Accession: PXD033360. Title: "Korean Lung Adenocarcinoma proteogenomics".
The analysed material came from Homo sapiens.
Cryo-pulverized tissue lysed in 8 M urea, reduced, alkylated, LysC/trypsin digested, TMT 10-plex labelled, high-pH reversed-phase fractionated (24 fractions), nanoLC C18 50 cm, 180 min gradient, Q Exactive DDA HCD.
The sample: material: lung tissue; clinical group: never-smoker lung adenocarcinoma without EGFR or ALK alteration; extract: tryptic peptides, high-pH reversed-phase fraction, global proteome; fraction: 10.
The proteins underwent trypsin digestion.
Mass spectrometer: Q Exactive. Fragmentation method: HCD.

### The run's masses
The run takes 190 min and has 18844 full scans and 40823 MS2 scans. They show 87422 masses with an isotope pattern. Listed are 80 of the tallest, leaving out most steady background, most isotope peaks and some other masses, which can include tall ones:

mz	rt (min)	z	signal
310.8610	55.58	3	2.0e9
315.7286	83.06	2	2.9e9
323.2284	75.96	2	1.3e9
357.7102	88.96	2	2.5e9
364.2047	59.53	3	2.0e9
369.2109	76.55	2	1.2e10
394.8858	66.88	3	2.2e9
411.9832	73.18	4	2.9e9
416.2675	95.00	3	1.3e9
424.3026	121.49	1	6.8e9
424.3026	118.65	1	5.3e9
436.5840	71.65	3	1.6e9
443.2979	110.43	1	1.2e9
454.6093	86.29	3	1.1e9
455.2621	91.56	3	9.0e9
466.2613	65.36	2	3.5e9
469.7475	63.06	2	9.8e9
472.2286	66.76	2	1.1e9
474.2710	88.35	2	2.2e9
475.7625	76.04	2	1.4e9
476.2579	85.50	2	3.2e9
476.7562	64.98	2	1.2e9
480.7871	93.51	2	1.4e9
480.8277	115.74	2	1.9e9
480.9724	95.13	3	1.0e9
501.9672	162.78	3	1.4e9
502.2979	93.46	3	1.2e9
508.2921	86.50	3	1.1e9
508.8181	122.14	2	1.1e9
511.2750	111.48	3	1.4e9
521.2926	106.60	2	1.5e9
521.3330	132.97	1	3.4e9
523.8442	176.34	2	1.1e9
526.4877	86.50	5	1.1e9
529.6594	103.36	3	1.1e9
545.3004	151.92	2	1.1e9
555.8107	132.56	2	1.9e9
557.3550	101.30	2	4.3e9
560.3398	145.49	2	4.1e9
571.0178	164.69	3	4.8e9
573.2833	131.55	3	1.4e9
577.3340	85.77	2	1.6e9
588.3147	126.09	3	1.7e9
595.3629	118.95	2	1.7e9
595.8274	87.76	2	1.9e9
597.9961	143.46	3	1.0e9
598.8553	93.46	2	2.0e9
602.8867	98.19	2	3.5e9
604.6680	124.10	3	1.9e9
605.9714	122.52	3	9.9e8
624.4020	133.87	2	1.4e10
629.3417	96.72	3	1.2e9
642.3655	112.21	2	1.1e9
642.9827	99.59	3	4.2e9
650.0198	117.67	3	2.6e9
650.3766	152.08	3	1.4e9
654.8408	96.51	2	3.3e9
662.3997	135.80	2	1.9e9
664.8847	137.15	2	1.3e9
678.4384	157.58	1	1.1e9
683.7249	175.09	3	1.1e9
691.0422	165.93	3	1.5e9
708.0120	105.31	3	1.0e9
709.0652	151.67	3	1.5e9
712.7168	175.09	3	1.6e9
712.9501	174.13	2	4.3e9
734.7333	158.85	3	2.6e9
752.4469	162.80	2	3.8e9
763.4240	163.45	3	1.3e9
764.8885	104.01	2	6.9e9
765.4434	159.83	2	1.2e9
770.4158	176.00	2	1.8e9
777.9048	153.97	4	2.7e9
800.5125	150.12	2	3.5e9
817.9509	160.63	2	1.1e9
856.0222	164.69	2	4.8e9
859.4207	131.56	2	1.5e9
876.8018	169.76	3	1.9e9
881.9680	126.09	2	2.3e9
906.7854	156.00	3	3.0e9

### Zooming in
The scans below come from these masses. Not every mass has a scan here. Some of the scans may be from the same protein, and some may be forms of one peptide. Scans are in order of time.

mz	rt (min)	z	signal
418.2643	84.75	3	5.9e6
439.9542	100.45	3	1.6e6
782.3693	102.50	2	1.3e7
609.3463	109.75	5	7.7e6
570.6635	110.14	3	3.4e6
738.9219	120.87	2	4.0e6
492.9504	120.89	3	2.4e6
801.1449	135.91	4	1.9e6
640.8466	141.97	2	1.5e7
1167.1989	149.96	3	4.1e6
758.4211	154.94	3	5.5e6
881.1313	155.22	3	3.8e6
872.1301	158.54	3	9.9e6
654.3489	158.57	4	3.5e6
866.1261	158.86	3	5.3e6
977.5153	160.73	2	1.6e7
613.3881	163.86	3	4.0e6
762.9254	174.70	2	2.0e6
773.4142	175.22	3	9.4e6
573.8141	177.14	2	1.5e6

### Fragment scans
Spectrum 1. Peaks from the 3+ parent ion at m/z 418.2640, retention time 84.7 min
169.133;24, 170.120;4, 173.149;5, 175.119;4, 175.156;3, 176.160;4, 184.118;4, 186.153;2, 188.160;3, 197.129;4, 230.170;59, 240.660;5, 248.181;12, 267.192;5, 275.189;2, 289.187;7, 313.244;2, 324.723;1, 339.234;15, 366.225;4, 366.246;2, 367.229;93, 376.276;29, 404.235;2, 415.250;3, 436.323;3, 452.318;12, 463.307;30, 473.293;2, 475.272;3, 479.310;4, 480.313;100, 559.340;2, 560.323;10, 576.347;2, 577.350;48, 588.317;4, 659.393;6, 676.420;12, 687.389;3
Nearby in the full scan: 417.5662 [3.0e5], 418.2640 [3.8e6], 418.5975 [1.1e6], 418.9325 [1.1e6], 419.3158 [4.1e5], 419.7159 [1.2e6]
Peptide candidates:
1. [TMT6plex]-HLPVNSK[TMT6plex], probability 0.99
From: CCAAT/enhancer-binding protein zeta (CEBPZ, Q03701)
Peak labels:
169.133;24 internal PV-CO, 170.120;4 none, 173.149;5 none, 175.119;4 none, 175.156;3 none, 176.160;4 none, 184.118;4 b1^2+, 186.153;2 none, 188.160;3 none, 197.129;4 internal PV, 230.170;59 cleaved tag, 240.660;5 b2^2+, 248.181;12 none, 267.192;5 none, 275.189;2 none, 289.187;7 b3^2+, 313.244;2 none, 324.723;1 none, 339.234;15 a1, 366.225;4 none, 366.246;2 none, 367.229;93 b1, 376.276;29 y1, 404.235;2 none, 415.250;3 none, 436.323;3 none, 452.318;12 a2, 463.307;30 y2, 473.293;2 none, 475.272;3 none, 479.310;4 none, 480.313;100 b2, 559.340;2 y3-H2O, 560.323;10 y3-NH3, 576.347;2 none, 577.350;48 y3, 588.317;4 none, 659.393;6 y4-NH3, 676.420;12 y4, 687.389;3 none

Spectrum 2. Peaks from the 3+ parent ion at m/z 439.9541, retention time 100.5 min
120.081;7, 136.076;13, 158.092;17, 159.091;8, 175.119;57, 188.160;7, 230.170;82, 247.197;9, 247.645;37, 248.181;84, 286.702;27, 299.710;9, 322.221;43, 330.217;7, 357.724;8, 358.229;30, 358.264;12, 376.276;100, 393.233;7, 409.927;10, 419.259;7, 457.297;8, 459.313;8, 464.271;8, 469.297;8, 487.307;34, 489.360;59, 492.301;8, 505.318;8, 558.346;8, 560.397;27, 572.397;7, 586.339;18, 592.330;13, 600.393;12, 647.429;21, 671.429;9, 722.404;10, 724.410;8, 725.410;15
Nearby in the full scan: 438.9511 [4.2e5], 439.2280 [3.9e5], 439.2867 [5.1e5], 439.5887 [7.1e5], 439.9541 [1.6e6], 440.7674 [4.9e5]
Peptide candidates:
1. [TMT6plex]-KELASALK[TMT6plex], probability 0.55
2. K[TMT6plex]ELASALK[TMT6plex], probability 0.40
Too few site-determining ions to place the modification firmly.
From: Annexin A2 (ANXA2, P07355) (or a close relative)
Peak labels (top candidate):
120.081;7 none, 136.076;13 none, 158.092;17 none, 159.091;8 none, 175.119;57 none, 188.160;7 none, 230.170;82 cleaved tag, 247.197;9 none, 247.645;37 none, 248.181;84 none, 286.702;27 none, 299.710;9 none, 322.221;43 none, 330.217;7 none, 357.724;8 none, 358.229;30 none, 358.264;12 b1, 376.276;100 y1, 393.233;7 none, 409.927;10 none, 419.259;7 none, 457.297;8 none, 459.313;8 a2, 464.271;8 none, 469.297;8 b2-H2O, 487.307;34 b2, 489.360;59 y2, 492.301;8 none, 505.318;8 none, 558.346;8 none, 560.397;27 y3, 572.397;7 a3, 586.339;18 none, 592.330;13 none, 600.393;12 b3, 647.429;21 y4, 671.429;9 b4, 722.404;10 none, 724.410;8 none, 725.410;15 none

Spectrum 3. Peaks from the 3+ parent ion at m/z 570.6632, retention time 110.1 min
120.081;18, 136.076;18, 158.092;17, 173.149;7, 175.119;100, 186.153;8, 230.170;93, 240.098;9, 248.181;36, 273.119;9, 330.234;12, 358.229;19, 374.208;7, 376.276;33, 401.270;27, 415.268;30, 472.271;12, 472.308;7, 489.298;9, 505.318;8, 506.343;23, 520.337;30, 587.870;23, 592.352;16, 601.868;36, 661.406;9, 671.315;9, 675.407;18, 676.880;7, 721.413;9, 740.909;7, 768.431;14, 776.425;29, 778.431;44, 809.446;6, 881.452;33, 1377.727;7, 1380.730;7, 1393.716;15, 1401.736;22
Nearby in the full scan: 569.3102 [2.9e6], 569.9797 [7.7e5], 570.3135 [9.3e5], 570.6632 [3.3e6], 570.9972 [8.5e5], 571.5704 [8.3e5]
Peptide candidates:
1. [TMT6plex]-QNK[TMT6plex]PLYFADR, probability 0.99
From: Annexin A2 (ANXA2, P07355)
Peak labels:
120.081;18 imm(F), 136.076;18 imm(Y), 158.092;17 y1-NH3, 173.149;7 none, 175.119;100 y1, 186.153;8 none, 230.170;93 cleaved tag, 240.098;9 none, 248.181;36 none, 273.119;9 y2-NH3, 330.234;12 a1, 358.229;19 b1, 374.208;7 internal PLY, 376.276;33 none, 401.270;27 none, 415.268;30 b3^2+, 472.271;12 b2, 472.308;7 internal NK[TMT6plex], 489.298;9 none, 505.318;8 none, 506.343;23 none, 520.337;30 b5^2+, 587.870;23 none, 592.352;16 none, 601.868;36 b6^2+, 661.406;9 none, 671.315;9 y5, 675.407;18 b7^2+, 676.880;7 y9^2+, 721.413;9 none, 740.909;7 none, 768.431;14 b9^2+, 776.425;29 none, 778.431;44 none, 809.446;6 none, 881.452;33 y7, 1377.727;7 none, 1380.730;7 none, 1393.716;15 none, 1401.736;22 none

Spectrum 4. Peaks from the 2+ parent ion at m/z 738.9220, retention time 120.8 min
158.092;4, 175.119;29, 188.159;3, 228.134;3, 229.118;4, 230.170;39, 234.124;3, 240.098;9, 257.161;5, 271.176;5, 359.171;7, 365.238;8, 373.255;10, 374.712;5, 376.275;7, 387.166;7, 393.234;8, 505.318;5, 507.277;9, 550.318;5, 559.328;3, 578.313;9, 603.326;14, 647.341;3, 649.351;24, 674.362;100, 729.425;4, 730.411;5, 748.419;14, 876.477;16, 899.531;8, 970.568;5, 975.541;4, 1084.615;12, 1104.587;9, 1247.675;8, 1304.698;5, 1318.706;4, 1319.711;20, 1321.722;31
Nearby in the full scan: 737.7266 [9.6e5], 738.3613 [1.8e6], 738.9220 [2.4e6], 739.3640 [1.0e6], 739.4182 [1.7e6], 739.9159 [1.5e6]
Peptide candidates:
1. [TMT6plex]-YNAAVQVEVVR, probability 0.99
From: Protein Wnt-7b (WNT7B, P56706)
Peak labels:
158.092;4 y1-NH3, 175.119;29 y1, 188.159;3 none, 228.134;3 none, 229.118;4 none, 230.170;39 cleaved tag, 234.124;3 none, 240.098;9 none, 257.161;5 y2-NH3, 271.176;5 none, 359.171;7 none, 365.238;8 a1, 373.255;10 y3, 374.712;5 none, 376.275;7 none, 387.166;7 none, 393.234;8 b1, 505.318;5 none, 507.277;9 b2, 550.318;5 a3, 559.328;3 none, 578.313;9 b3, 603.326;14 none, 647.341;3 none, 649.351;24 b4, 674.362;100 none, 729.425;4 y6, 730.411;5 parent-NH3^2+, 748.419;14 b5, 876.477;16 b6, 899.531;8 y8, 970.568;5 y9, 975.541;4 b7, 1084.615;12 y10, 1104.587;9 b8, 1247.675;8 none, 1304.698;5 none, 1318.706;4 none, 1319.711;20 none, 1321.722;31 none

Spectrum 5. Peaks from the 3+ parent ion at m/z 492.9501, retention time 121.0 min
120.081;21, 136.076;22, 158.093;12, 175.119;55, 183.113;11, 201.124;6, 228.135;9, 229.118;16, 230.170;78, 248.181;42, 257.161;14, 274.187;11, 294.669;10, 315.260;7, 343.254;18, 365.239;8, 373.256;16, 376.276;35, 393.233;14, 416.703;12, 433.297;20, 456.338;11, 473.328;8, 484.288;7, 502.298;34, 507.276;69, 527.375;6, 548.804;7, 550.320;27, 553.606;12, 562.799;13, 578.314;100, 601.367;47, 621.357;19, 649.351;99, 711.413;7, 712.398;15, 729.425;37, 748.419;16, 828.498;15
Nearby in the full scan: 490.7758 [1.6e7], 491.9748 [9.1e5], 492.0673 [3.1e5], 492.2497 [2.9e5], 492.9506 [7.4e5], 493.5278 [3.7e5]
Same neutral mass as scan 4, at another charge and at about the same time. Shared peaks include that scan's b1, b2, b3, b4, b5, y1, y3 and y6.
Peptide candidates:
1. [TMT6plex]-YNAAVQVEVVR, probability 0.99
From: Protein Wnt-7b (WNT7B, P56706)
Peak labels:
120.081;21 none, 136.076;22 imm(Y), 158.093;12 y1-NH3, 175.119;55 y1, 183.113;11 none, 201.124;6 internal VE-CO, 228.135;9 internal VQ, 229.118;16 internal VE, 230.170;78 cleaved tag, 248.181;42 none, 257.161;14 y2-NH3, 274.187;11 y2, 294.669;10 none, 315.260;7 none, 343.254;18 none, 365.239;8 a1, 373.256;16 y3, 376.276;35 none, 393.233;14 b1, 416.703;12 none, 433.297;20 none, 456.338;11 none, 473.328;8 none, 484.288;7 y4-H2O, 502.298;34 y4, 507.276;69 b2, 527.375;6 none, 548.804;7 none, 550.320;27 a3, 553.606;12 none, 562.799;13 none, 578.314;100 b3, 601.367;47 y5, 621.357;19 a4, 649.351;99 b4, 711.413;7 y6-H2O, 712.398;15 y6-NH3, 729.425;37 y6, 748.419;16 b5, 828.498;15 y7

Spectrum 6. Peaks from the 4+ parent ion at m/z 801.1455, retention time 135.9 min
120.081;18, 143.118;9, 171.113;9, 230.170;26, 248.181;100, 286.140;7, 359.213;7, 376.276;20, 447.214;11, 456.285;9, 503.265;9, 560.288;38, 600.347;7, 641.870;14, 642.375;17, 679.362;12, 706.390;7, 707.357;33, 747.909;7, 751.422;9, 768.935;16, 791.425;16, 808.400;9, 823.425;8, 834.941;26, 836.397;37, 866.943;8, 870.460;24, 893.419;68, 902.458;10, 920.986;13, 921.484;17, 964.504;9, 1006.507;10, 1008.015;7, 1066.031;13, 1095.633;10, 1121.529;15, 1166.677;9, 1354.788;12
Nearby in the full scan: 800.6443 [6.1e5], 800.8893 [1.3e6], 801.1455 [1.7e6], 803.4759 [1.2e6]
Peptide candidates: no confident match

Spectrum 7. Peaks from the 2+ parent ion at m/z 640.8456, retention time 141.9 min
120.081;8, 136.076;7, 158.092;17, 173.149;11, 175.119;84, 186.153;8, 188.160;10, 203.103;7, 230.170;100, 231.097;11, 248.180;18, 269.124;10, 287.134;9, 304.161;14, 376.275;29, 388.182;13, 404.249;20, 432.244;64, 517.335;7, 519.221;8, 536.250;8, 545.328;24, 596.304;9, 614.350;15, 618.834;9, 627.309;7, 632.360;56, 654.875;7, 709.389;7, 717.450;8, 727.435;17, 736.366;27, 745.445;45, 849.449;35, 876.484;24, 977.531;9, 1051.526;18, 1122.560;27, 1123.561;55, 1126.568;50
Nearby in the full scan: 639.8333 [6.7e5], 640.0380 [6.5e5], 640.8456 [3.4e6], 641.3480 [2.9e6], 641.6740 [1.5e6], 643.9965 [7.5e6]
Peptide candidates:
1. [TMT6plex]-W[Oxidation]ISIMTER, probability 0.90
From: Annexin A2 (ANXA2, P07355) (or a close relative)
Peak labels:
120.081;8 none, 136.076;7 none, 158.092;17 y1-NH3, 173.149;11 none, 175.119;84 y1, 186.153;8 none, 188.160;10 none, 203.103;7 internal TE-CO, 230.170;100 cleaved tag, 231.097;11 internal TE, 248.180;18 none, 269.124;10 none, 287.134;9 y2-NH3, 304.161;14 y2, 376.275;29 none, 388.182;13 y3-NH3, 404.249;20 a1, 432.244;64 b1, 517.335;7 a2, 519.221;8 y4-NH3, 536.250;8 y4, 545.328;24 b2, 596.304;9 none, 614.350;15 b3-H2O, 618.834;9 none, 627.309;7 none, 632.360;56 b3, 654.875;7 none, 709.389;7 none, 717.450;8 a4, 727.435;17 b4-H2O, 736.366;27 y6, 745.445;45 b4, 849.449;35 y7, 876.484;24 b5, 977.531;9 b6, 1051.526;18 none, 1122.560;27 none, 1123.561;55 none, 1126.568;50 none

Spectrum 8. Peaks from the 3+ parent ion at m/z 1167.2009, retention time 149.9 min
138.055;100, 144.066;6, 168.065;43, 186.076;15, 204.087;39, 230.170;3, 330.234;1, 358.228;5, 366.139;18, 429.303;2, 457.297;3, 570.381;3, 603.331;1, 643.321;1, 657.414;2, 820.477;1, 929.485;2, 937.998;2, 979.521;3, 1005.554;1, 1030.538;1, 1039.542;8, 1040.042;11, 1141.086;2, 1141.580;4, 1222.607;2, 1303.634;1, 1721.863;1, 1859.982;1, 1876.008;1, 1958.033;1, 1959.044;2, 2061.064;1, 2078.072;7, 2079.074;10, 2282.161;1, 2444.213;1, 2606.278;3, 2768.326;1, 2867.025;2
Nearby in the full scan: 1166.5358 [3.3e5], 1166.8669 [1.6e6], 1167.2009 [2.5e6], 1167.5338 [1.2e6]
Peptide candidates:
1. [TMT6plex]-QVLSYGQN[Glycan:HexNAc4Hex5]LSFSFR picked at isotope +2, probability 0.90
From: Laminin subunit gamma-1 (LAMC1, P11047)
Peak labels:
138.055;100 oxonium HexNAc fragment, 144.066;6 oxonium HexNAc fragment, 168.065;43 oxonium HexNAc-2H2O, 186.076;15 oxonium HexNAc-H2O, 204.087;39 oxonium HexNAc, 230.170;3 cleaved tag, 330.234;1 a1, 358.228;5 b1, 366.139;18 oxonium HexHexNAc, 429.303;2 a2, 457.297;3 b2, 570.381;3 b3, 603.331;1 none, 643.321;1 y5, 657.414;2 b4, 820.477;1 b5, 929.485;2 none, 937.998;2 Y0^2+, 979.521;3 none, 1005.554;1 b7, 1030.538;1 none, 1039.542;8 Y1^2+, 1040.042;11 Y1^2+ M+1, 1141.086;2 Y2^2+, 1141.580;4 Y2^2+ M+1, 1222.607;2 none, 1303.634;1 none, 1721.863;1 none, 1859.982;1 none, 1876.008;1 none, 1958.033;1 none, 1959.044;2 none, 2061.064;1 none, 2078.072;7 Y1, 2079.074;10 Y1 M+1, 2282.161;1 none, 2444.213;1 none, 2606.278;3 none, 2768.326;1 none, 2867.025;2 none

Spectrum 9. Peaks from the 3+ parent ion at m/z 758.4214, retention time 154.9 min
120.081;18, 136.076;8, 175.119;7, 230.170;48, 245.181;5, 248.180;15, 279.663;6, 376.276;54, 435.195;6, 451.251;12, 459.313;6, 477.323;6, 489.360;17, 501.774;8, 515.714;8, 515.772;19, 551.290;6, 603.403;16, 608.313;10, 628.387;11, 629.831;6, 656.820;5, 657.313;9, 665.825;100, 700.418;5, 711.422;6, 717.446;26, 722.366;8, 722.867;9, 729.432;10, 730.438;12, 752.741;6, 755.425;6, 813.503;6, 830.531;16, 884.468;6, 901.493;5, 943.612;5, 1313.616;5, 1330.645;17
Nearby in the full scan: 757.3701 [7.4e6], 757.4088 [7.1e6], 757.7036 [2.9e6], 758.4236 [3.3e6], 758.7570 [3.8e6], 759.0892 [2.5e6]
Peptide candidates:
1. [TMT6plex]-GRDTLQ[Deamidated]EANDILNNLK[TMT6plex], probability 0.90
From: Laminin subunit gamma-1 (LAMC1, P11047)
Peak labels:
120.081;18 none, 136.076;8 none, 175.119;7 none, 230.170;48 cleaved tag, 245.181;5 y2^2+, 248.180;15 none, 279.663;6 b3^2+, 376.276;54 y1, 435.195;6 none, 451.251;12 b6^2+, 459.313;6 none, 477.323;6 none, 489.360;17 y2, 501.774;8 none, 515.714;8 none, 515.772;19 b7^2+, 551.290;6 b8^2+, 603.403;16 y3, 608.313;10 b9^2+, 628.387;11 none, 629.831;6 none, 656.820;5 b10-H2O^2+, 657.313;9 b10-NH3^2+, 665.825;100 b10^2+, 700.418;5 y4-NH3, 711.422;6 none, 717.446;26 y4, 722.366;8 b11^2+, 722.867;9 b11^2+ M+1, 729.432;10 none, 730.438;12 none, 752.741;6 parent-NH3^3+, 755.425;6 b5-NH3, 813.503;6 y5-NH3, 830.531;16 y5, 884.468;6 b6-NH3, 901.493;5 b6, 943.612;5 y6, 1313.616;5 b10-NH3, 1330.645;17 b10

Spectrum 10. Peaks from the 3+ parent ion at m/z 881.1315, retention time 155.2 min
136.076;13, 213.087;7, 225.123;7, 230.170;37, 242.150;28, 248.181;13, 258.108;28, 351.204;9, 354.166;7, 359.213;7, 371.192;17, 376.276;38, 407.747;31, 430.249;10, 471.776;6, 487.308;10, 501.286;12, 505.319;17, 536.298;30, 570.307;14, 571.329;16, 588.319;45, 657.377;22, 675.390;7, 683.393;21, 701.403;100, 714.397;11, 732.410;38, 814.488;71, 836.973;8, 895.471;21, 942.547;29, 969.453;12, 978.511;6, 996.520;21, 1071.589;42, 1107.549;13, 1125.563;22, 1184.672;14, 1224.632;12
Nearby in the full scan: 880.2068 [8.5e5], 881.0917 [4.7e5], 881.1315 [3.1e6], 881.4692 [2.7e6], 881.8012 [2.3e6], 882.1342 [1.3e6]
Peptide candidates:
1. [TMT6plex]-AYT[Formyl]NFDAERDALNIETAIK[TMT6plex], probability 0.35
2. [TMT6plex]-QFPIGSEK[TMT6plex]EC[Carbamidomethyl]PEFEEK[TMT6plex], probability 0.20
More than one sequence is compatible with the scan.
From: Annexin A2 (ANXA2, P07355) (or a close relative), if the peptide is right
Peak labels (top candidate):
136.076;13 imm(Y), 213.087;7 none, 225.123;7 none, 230.170;37 cleaved tag, 242.150;28 none, 248.181;13 none, 258.108;28 none, 351.204;9 none, 354.166;7 none, 359.213;7 none, 371.192;17 none, 376.276;38 y1, 407.747;31 none, 430.249;10 none, 471.776;6 none, 487.308;10 none, 501.286;12 none, 505.319;17 none, 536.298;30 none, 570.307;14 none, 571.329;16 none, 588.319;45 none, 657.377;22 none, 675.390;7 none, 683.393;21 none, 701.403;100 none, 714.397;11 none, 732.410;38 none, 814.488;71 none, 836.973;8 y13^2+, 895.471;21 none, 942.547;29 none, 969.453;12 b6, 978.511;6 none, 996.520;21 none, 1071.589;42 none, 1107.549;13 none, 1125.563;22 none, 1184.672;14 none, 1224.632;12 none

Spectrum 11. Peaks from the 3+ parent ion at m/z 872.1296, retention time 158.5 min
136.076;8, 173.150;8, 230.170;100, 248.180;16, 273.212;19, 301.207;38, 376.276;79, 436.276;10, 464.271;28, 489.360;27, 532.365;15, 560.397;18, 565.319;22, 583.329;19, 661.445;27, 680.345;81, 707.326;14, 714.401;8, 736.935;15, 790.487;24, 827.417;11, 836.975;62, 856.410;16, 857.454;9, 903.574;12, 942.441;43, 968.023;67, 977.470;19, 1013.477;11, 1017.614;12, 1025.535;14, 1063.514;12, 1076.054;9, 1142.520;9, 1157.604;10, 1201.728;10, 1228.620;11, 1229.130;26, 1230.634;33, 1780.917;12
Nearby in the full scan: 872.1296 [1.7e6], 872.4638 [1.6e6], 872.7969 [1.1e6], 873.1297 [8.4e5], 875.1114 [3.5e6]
Peptide candidates:
1. [TMT6plex]-AYTN[Deamidated]FDAERDALNIETAIK[TMT6plex], probability 0.99
From: Annexin A2 (ANXA2, P07355) (or a close relative)
Peak labels:
136.076;8 imm(Y), 173.150;8 none, 230.170;100 cleaved tag, 248.180;16 none, 273.212;19 a1, 301.207;38 b1, 376.276;79 y1, 436.276;10 a2, 464.271;28 b2, 489.360;27 y2, 532.365;15 none, 560.397;18 y3, 565.319;22 b3, 583.329;19 none, 661.445;27 y4, 680.345;81 b4, 707.326;14 b10^2+, 714.401;8 none, 736.935;15 y11^2+, 790.487;24 y5, 827.417;11 b5, 836.975;62 y13^2+, 856.410;16 b13^2+, 857.454;9 none, 903.574;12 y6, 942.441;43 b6, 968.023;67 y15^2+, 977.470;19 b15^2+, 1013.477;11 b7, 1017.614;12 y7, 1025.535;14 y16^2+, 1063.514;12 b17^2+, 1076.054;9 y17^2+, 1142.520;9 b8, 1157.604;10 none, 1201.728;10 y9, 1228.620;11 none, 1229.130;26 none, 1230.634;33 none, 1780.917;12 none

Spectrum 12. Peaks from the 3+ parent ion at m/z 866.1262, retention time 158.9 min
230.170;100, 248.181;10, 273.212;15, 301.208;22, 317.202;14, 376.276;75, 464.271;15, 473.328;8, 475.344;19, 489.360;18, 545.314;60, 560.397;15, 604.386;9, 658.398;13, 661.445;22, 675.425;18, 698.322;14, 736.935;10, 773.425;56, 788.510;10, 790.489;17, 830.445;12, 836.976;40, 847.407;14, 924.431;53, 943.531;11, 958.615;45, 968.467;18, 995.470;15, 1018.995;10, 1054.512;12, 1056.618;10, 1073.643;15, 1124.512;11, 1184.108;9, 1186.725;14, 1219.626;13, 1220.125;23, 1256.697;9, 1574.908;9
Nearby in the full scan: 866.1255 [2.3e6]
Relative to scan 11, the neutral mass is about 18.01 Da lighter. Shared peaks include that scan's b2, y1, y2, y3, y4, y5, y11^2+ and y13^2+. Shifted by that mass, divided by the ion's charge: that scan's b6 to 924.43, b7 to 995.47, b8 to 1124.51, b10^2+ to 698.32, b13^2+ to 847.41.
Peptide candidates:
1. [TMT6plex]-AYTN[Ammonia-loss]FDAERDALNIETAIK[TMT6plex], probability 0.70
From: Annexin A2 (ANXA2, P07355) (or a close relative), if the peptide is right
Peak labels:
230.170;100 cleaved tag, 248.181;10 none, 273.212;15 a1, 301.208;22 b1, 317.202;14 none, 376.276;75 y1, 464.271;15 b2, 473.328;8 none, 475.344;19 none, 489.360;18 y2, 545.314;60 none, 560.397;15 y3, 604.386;9 none, 658.398;13 none, 661.445;22 y4, 675.425;18 none, 698.322;14 b10^2+, 736.935;10 y11^2+, 773.425;56 none, 788.510;10 none, 790.489;17 y5, 830.445;12 none, 836.976;40 y13^2+, 847.407;14 b13^2+, 924.431;53 b6, 943.531;11 none, 958.615;45 none, 968.467;18 b15^2+, 995.470;15 b7, 1018.995;10 b16^2+, 1054.512;12 b17^2+, 1056.618;10 none, 1073.643;15 none, 1124.512;11 b8, 1184.108;9 none, 1186.725;14 none, 1219.626;13 none, 1220.125;23 none, 1256.697;9 none, 1574.908;9 none

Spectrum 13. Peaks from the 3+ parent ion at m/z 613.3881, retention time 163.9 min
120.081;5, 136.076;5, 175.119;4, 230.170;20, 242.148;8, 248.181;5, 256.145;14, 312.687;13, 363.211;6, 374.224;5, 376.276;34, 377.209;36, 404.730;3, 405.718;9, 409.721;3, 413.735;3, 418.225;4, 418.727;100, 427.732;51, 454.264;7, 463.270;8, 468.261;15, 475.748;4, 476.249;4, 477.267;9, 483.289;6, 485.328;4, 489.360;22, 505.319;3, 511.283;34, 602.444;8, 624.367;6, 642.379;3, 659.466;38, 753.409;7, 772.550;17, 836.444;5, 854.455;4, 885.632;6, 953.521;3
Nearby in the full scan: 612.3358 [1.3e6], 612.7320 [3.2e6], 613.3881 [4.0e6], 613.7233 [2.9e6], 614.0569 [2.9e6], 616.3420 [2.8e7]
Peptide candidates:
1. [TMT6plex]-SGHLETVILGLLK[TMT6plex], probability 0.99
From: Annexin A2 (ANXA2, P07355) (or a close relative)
Peak labels:
120.081;5 none, 136.076;5 none, 175.119;4 none, 230.170;20 cleaved tag, 242.148;8 none, 248.181;5 none, 256.145;14 b3^2+, 312.687;13 b4^2+, 363.211;6 none, 374.224;5 b2, 376.276;34 y1, 377.209;36 b5^2+, 404.730;3 none, 405.718;9 none, 409.721;3 none, 413.735;3 none, 418.225;4 none, 418.727;100 b6-H2O^2+, 427.732;51 b6^2+, 454.264;7 none, 463.270;8 none, 468.261;15 b7-H2O^2+, 475.748;4 none, 476.249;4 none, 477.267;9 b7^2+, 483.289;6 a3, 485.328;4 none, 489.360;22 y2, 505.319;3 none, 511.283;34 b3, 602.444;8 y3, 624.367;6 b4, 642.379;3 none, 659.466;38 y4, 753.409;7 b5, 772.550;17 y5, 836.444;5 b6-H2O, 854.455;4 b6, 885.632;6 y6, 953.521;3 b7

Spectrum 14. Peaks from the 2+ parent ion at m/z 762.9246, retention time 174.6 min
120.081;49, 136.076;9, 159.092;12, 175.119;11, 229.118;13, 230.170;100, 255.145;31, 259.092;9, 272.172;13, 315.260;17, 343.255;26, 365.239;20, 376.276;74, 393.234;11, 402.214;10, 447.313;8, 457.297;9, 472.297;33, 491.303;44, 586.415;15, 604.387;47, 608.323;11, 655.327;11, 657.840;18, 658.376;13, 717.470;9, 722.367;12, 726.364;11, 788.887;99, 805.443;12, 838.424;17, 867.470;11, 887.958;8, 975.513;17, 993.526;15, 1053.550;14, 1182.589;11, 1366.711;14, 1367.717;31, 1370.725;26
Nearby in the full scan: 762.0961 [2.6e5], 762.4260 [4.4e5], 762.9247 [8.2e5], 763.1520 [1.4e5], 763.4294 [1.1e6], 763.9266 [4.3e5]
Peptide candidates:
1. [TMT6plex]-LEWFSTLFPR, probability 0.99
From: Pre-mRNA-splicing factor 38B (PRPF38B, Q5VTL8)
Peak labels:
120.081;49 imm(F), 136.076;9 none, 159.092;12 imm(W), 175.119;11 y1, 229.118;13 none, 230.170;100 cleaved tag, 255.145;31 y2-NH3, 259.092;9 none, 272.172;13 y2, 315.260;17 a1, 343.255;26 b1, 365.239;20 none, 376.276;74 none, 393.234;11 none, 402.214;10 y3-NH3, 447.313;8 none, 457.297;9 none, 472.297;33 b2, 491.303;44 none, 586.415;15 none, 604.387;47 none, 608.323;11 none, 655.327;11 none, 657.840;18 none, 658.376;13 b3, 717.470;9 none, 722.367;12 none, 726.364;11 none, 788.887;99 none, 805.443;12 b4, 838.424;17 none, 867.470;11 y7, 887.958;8 none, 975.513;17 b6-H2O, 993.526;15 b6, 1053.550;14 y8, 1182.589;11 y9, 1366.711;14 none, 1367.717;31 none, 1370.725;26 none

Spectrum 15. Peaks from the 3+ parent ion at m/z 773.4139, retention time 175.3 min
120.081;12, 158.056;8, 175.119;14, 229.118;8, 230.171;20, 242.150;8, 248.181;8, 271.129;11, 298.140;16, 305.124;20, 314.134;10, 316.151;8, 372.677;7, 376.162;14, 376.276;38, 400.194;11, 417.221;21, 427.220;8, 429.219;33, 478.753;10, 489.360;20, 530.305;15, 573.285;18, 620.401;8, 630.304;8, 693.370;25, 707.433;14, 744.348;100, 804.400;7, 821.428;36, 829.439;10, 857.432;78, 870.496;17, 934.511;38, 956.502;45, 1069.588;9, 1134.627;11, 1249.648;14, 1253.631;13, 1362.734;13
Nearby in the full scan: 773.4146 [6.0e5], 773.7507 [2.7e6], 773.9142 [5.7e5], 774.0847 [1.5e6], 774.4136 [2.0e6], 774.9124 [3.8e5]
Peptide candidates:
1. [TMT6plex]-NNDGNLVIDSLLQYINQR, probability 0.99
From: Mesoderm-specific transcript homolog protein (MEST, Q5EB52)
Peak labels:
120.081;12 none, 158.056;8 none, 175.119;14 y1, 229.118;8 internal ID, 230.171;20 cleaved tag, 242.150;8 internal LQ, 248.181;8 none, 271.129;11 none, 298.140;16 internal IDS-H2O, 305.124;20 none, 314.134;10 none, 316.151;8 internal IDS, 372.677;7 none, 376.162;14 none, 376.276;38 none, 400.194;11 y3-NH3, 417.221;21 y3, 427.220;8 none, 429.219;33 none, 478.753;10 none, 489.360;20 none, 530.305;15 y4, 573.285;18 b3, 620.401;8 none, 630.304;8 b4, 693.370;25 y5, 707.433;14 none, 744.348;100 b5, 804.400;7 y6-NH3, 821.428;36 y6, 829.439;10 a6, 857.432;78 b6, 870.496;17 none, 934.511;38 y7, 956.502;45 b7, 1069.588;9 b8, 1134.627;11 y9, 1249.648;14 y10, 1253.631;13 b10-H2O, 1362.734;13 y11

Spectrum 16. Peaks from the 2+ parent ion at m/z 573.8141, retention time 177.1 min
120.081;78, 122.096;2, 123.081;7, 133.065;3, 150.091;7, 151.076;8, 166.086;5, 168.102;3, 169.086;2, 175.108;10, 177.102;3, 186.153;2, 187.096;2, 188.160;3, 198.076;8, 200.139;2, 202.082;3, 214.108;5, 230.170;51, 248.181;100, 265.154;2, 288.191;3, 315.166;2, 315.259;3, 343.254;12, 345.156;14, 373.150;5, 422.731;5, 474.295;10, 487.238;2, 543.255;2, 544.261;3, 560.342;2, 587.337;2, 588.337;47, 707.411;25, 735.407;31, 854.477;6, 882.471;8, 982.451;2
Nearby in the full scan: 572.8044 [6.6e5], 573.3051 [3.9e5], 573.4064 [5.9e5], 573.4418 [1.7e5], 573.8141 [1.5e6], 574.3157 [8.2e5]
Peptide candidates:
1. [TMT6plex]-LMNFFVF, probability 0.98
From: Mesoderm-specific transcript homolog protein (MEST, Q5EB52)
Peak labels:
120.081;78 imm(F), 122.096;2 none, 123.081;7 none, 133.065;3 none, 150.091;7 none, 151.076;8 none, 166.086;5 y1, 168.102;3 none, 169.086;2 none, 175.108;10 none, 177.102;3 none, 186.153;2 none, 187.096;2 none, 188.160;3 none, 198.076;8 none, 200.139;2 none, 202.082;3 none, 214.108;5 none, 230.170;51 cleaved tag, 248.181;100 none, 265.154;2 y2, 288.191;3 none, 315.166;2 none, 315.259;3 a1, 343.254;12 b1, 345.156;14 none, 373.150;5 none, 422.731;5 none, 474.295;10 b2, 487.238;2 none, 543.255;2 none, 544.261;3 none, 560.342;2 a3, 587.337;2 none, 588.337;47 b3, 707.411;25 a4, 735.407;31 b4, 854.477;6 a5, 882.471;8 b5, 982.451;2 none

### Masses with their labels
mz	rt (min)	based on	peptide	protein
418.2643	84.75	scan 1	[TMT6plex]-HLPVNSK[TMT6plex]	CEBPZ
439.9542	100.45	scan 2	[TMT6plex]-KELASALK[TMT6plex] (site uncertain)	ANXA2 (or a close relative)
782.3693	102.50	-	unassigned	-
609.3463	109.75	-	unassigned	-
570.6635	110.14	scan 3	[TMT6plex]-QNK[TMT6plex]PLYFADR	ANXA2
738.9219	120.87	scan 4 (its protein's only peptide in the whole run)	[TMT6plex]-YNAAVQVEVVR	WNT7B (rests on one peptide)
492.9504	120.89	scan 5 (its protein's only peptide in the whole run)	[TMT6plex]-YNAAVQVEVVR	WNT7B (rests on one peptide)
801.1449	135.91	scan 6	unassigned	-
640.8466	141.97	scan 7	[TMT6plex]-W[Oxidation]ISIMTER	ANXA2 (or a close relative)
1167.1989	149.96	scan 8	[TMT6plex]-QVLSYGQN[Glycan:HexNAc4Hex5]LSFSFR picked at isotope +2	LAMC1
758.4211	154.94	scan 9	[TMT6plex]-GRDTLQ[Deamidated]EANDILNNLK[TMT6plex]	LAMC1
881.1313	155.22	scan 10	[TMT6plex]-AYT[Formyl]NFDAERDALNIETAIK[TMT6plex] (only a guess)	ANXA2 (or a close relative), if the peptide is right
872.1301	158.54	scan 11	[TMT6plex]-AYTN[Deamidated]FDAERDALNIETAIK[TMT6plex]	ANXA2 (or a close relative)
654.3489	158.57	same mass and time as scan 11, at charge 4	[TMT6plex]-AYTN[Deamidated]FDAERDALNIETAIK[TMT6plex]	ANXA2 (or a close relative)
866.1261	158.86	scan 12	[TMT6plex]-AYTN[Ammonia-loss]FDAERDALNIETAIK[TMT6plex] (uncertain)	ANXA2 (or a close relative), if the peptide is right
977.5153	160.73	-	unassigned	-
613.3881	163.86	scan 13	[TMT6plex]-SGHLETVILGLLK[TMT6plex]	ANXA2 (or a close relative)
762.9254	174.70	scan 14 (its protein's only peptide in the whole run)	[TMT6plex]-LEWFSTLFPR	PRPF38B (rests on one peptide)
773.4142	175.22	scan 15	[TMT6plex]-NNDGNLVIDSLLQYINQR	MEST
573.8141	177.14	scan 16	[TMT6plex]-LMNFFVF	MEST

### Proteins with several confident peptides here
- Scans 2, 3, 7, 11 and 13: 5 peptides of Annexin A2 (ANXA2, P07355). These scans cover residues 29-47, 81-88, 92-104, 213-220 and 264-273 of its 339 residues. 4 of the peptides could also come from a close relative. Scans 10 and 12 may belong here too.
- Scans 8 and 9: 2 peptides of Laminin subunit gamma-1 (LAMC1, P11047). These scans cover residues 569-582 and 1356-1371 of its 1609 residues.
- Scans 15 and 16: 2 peptides of Mesoderm-specific transcript homolog protein (MEST, Q5EB52). These scans cover residues 207-213 and 241-258 of its 335 residues.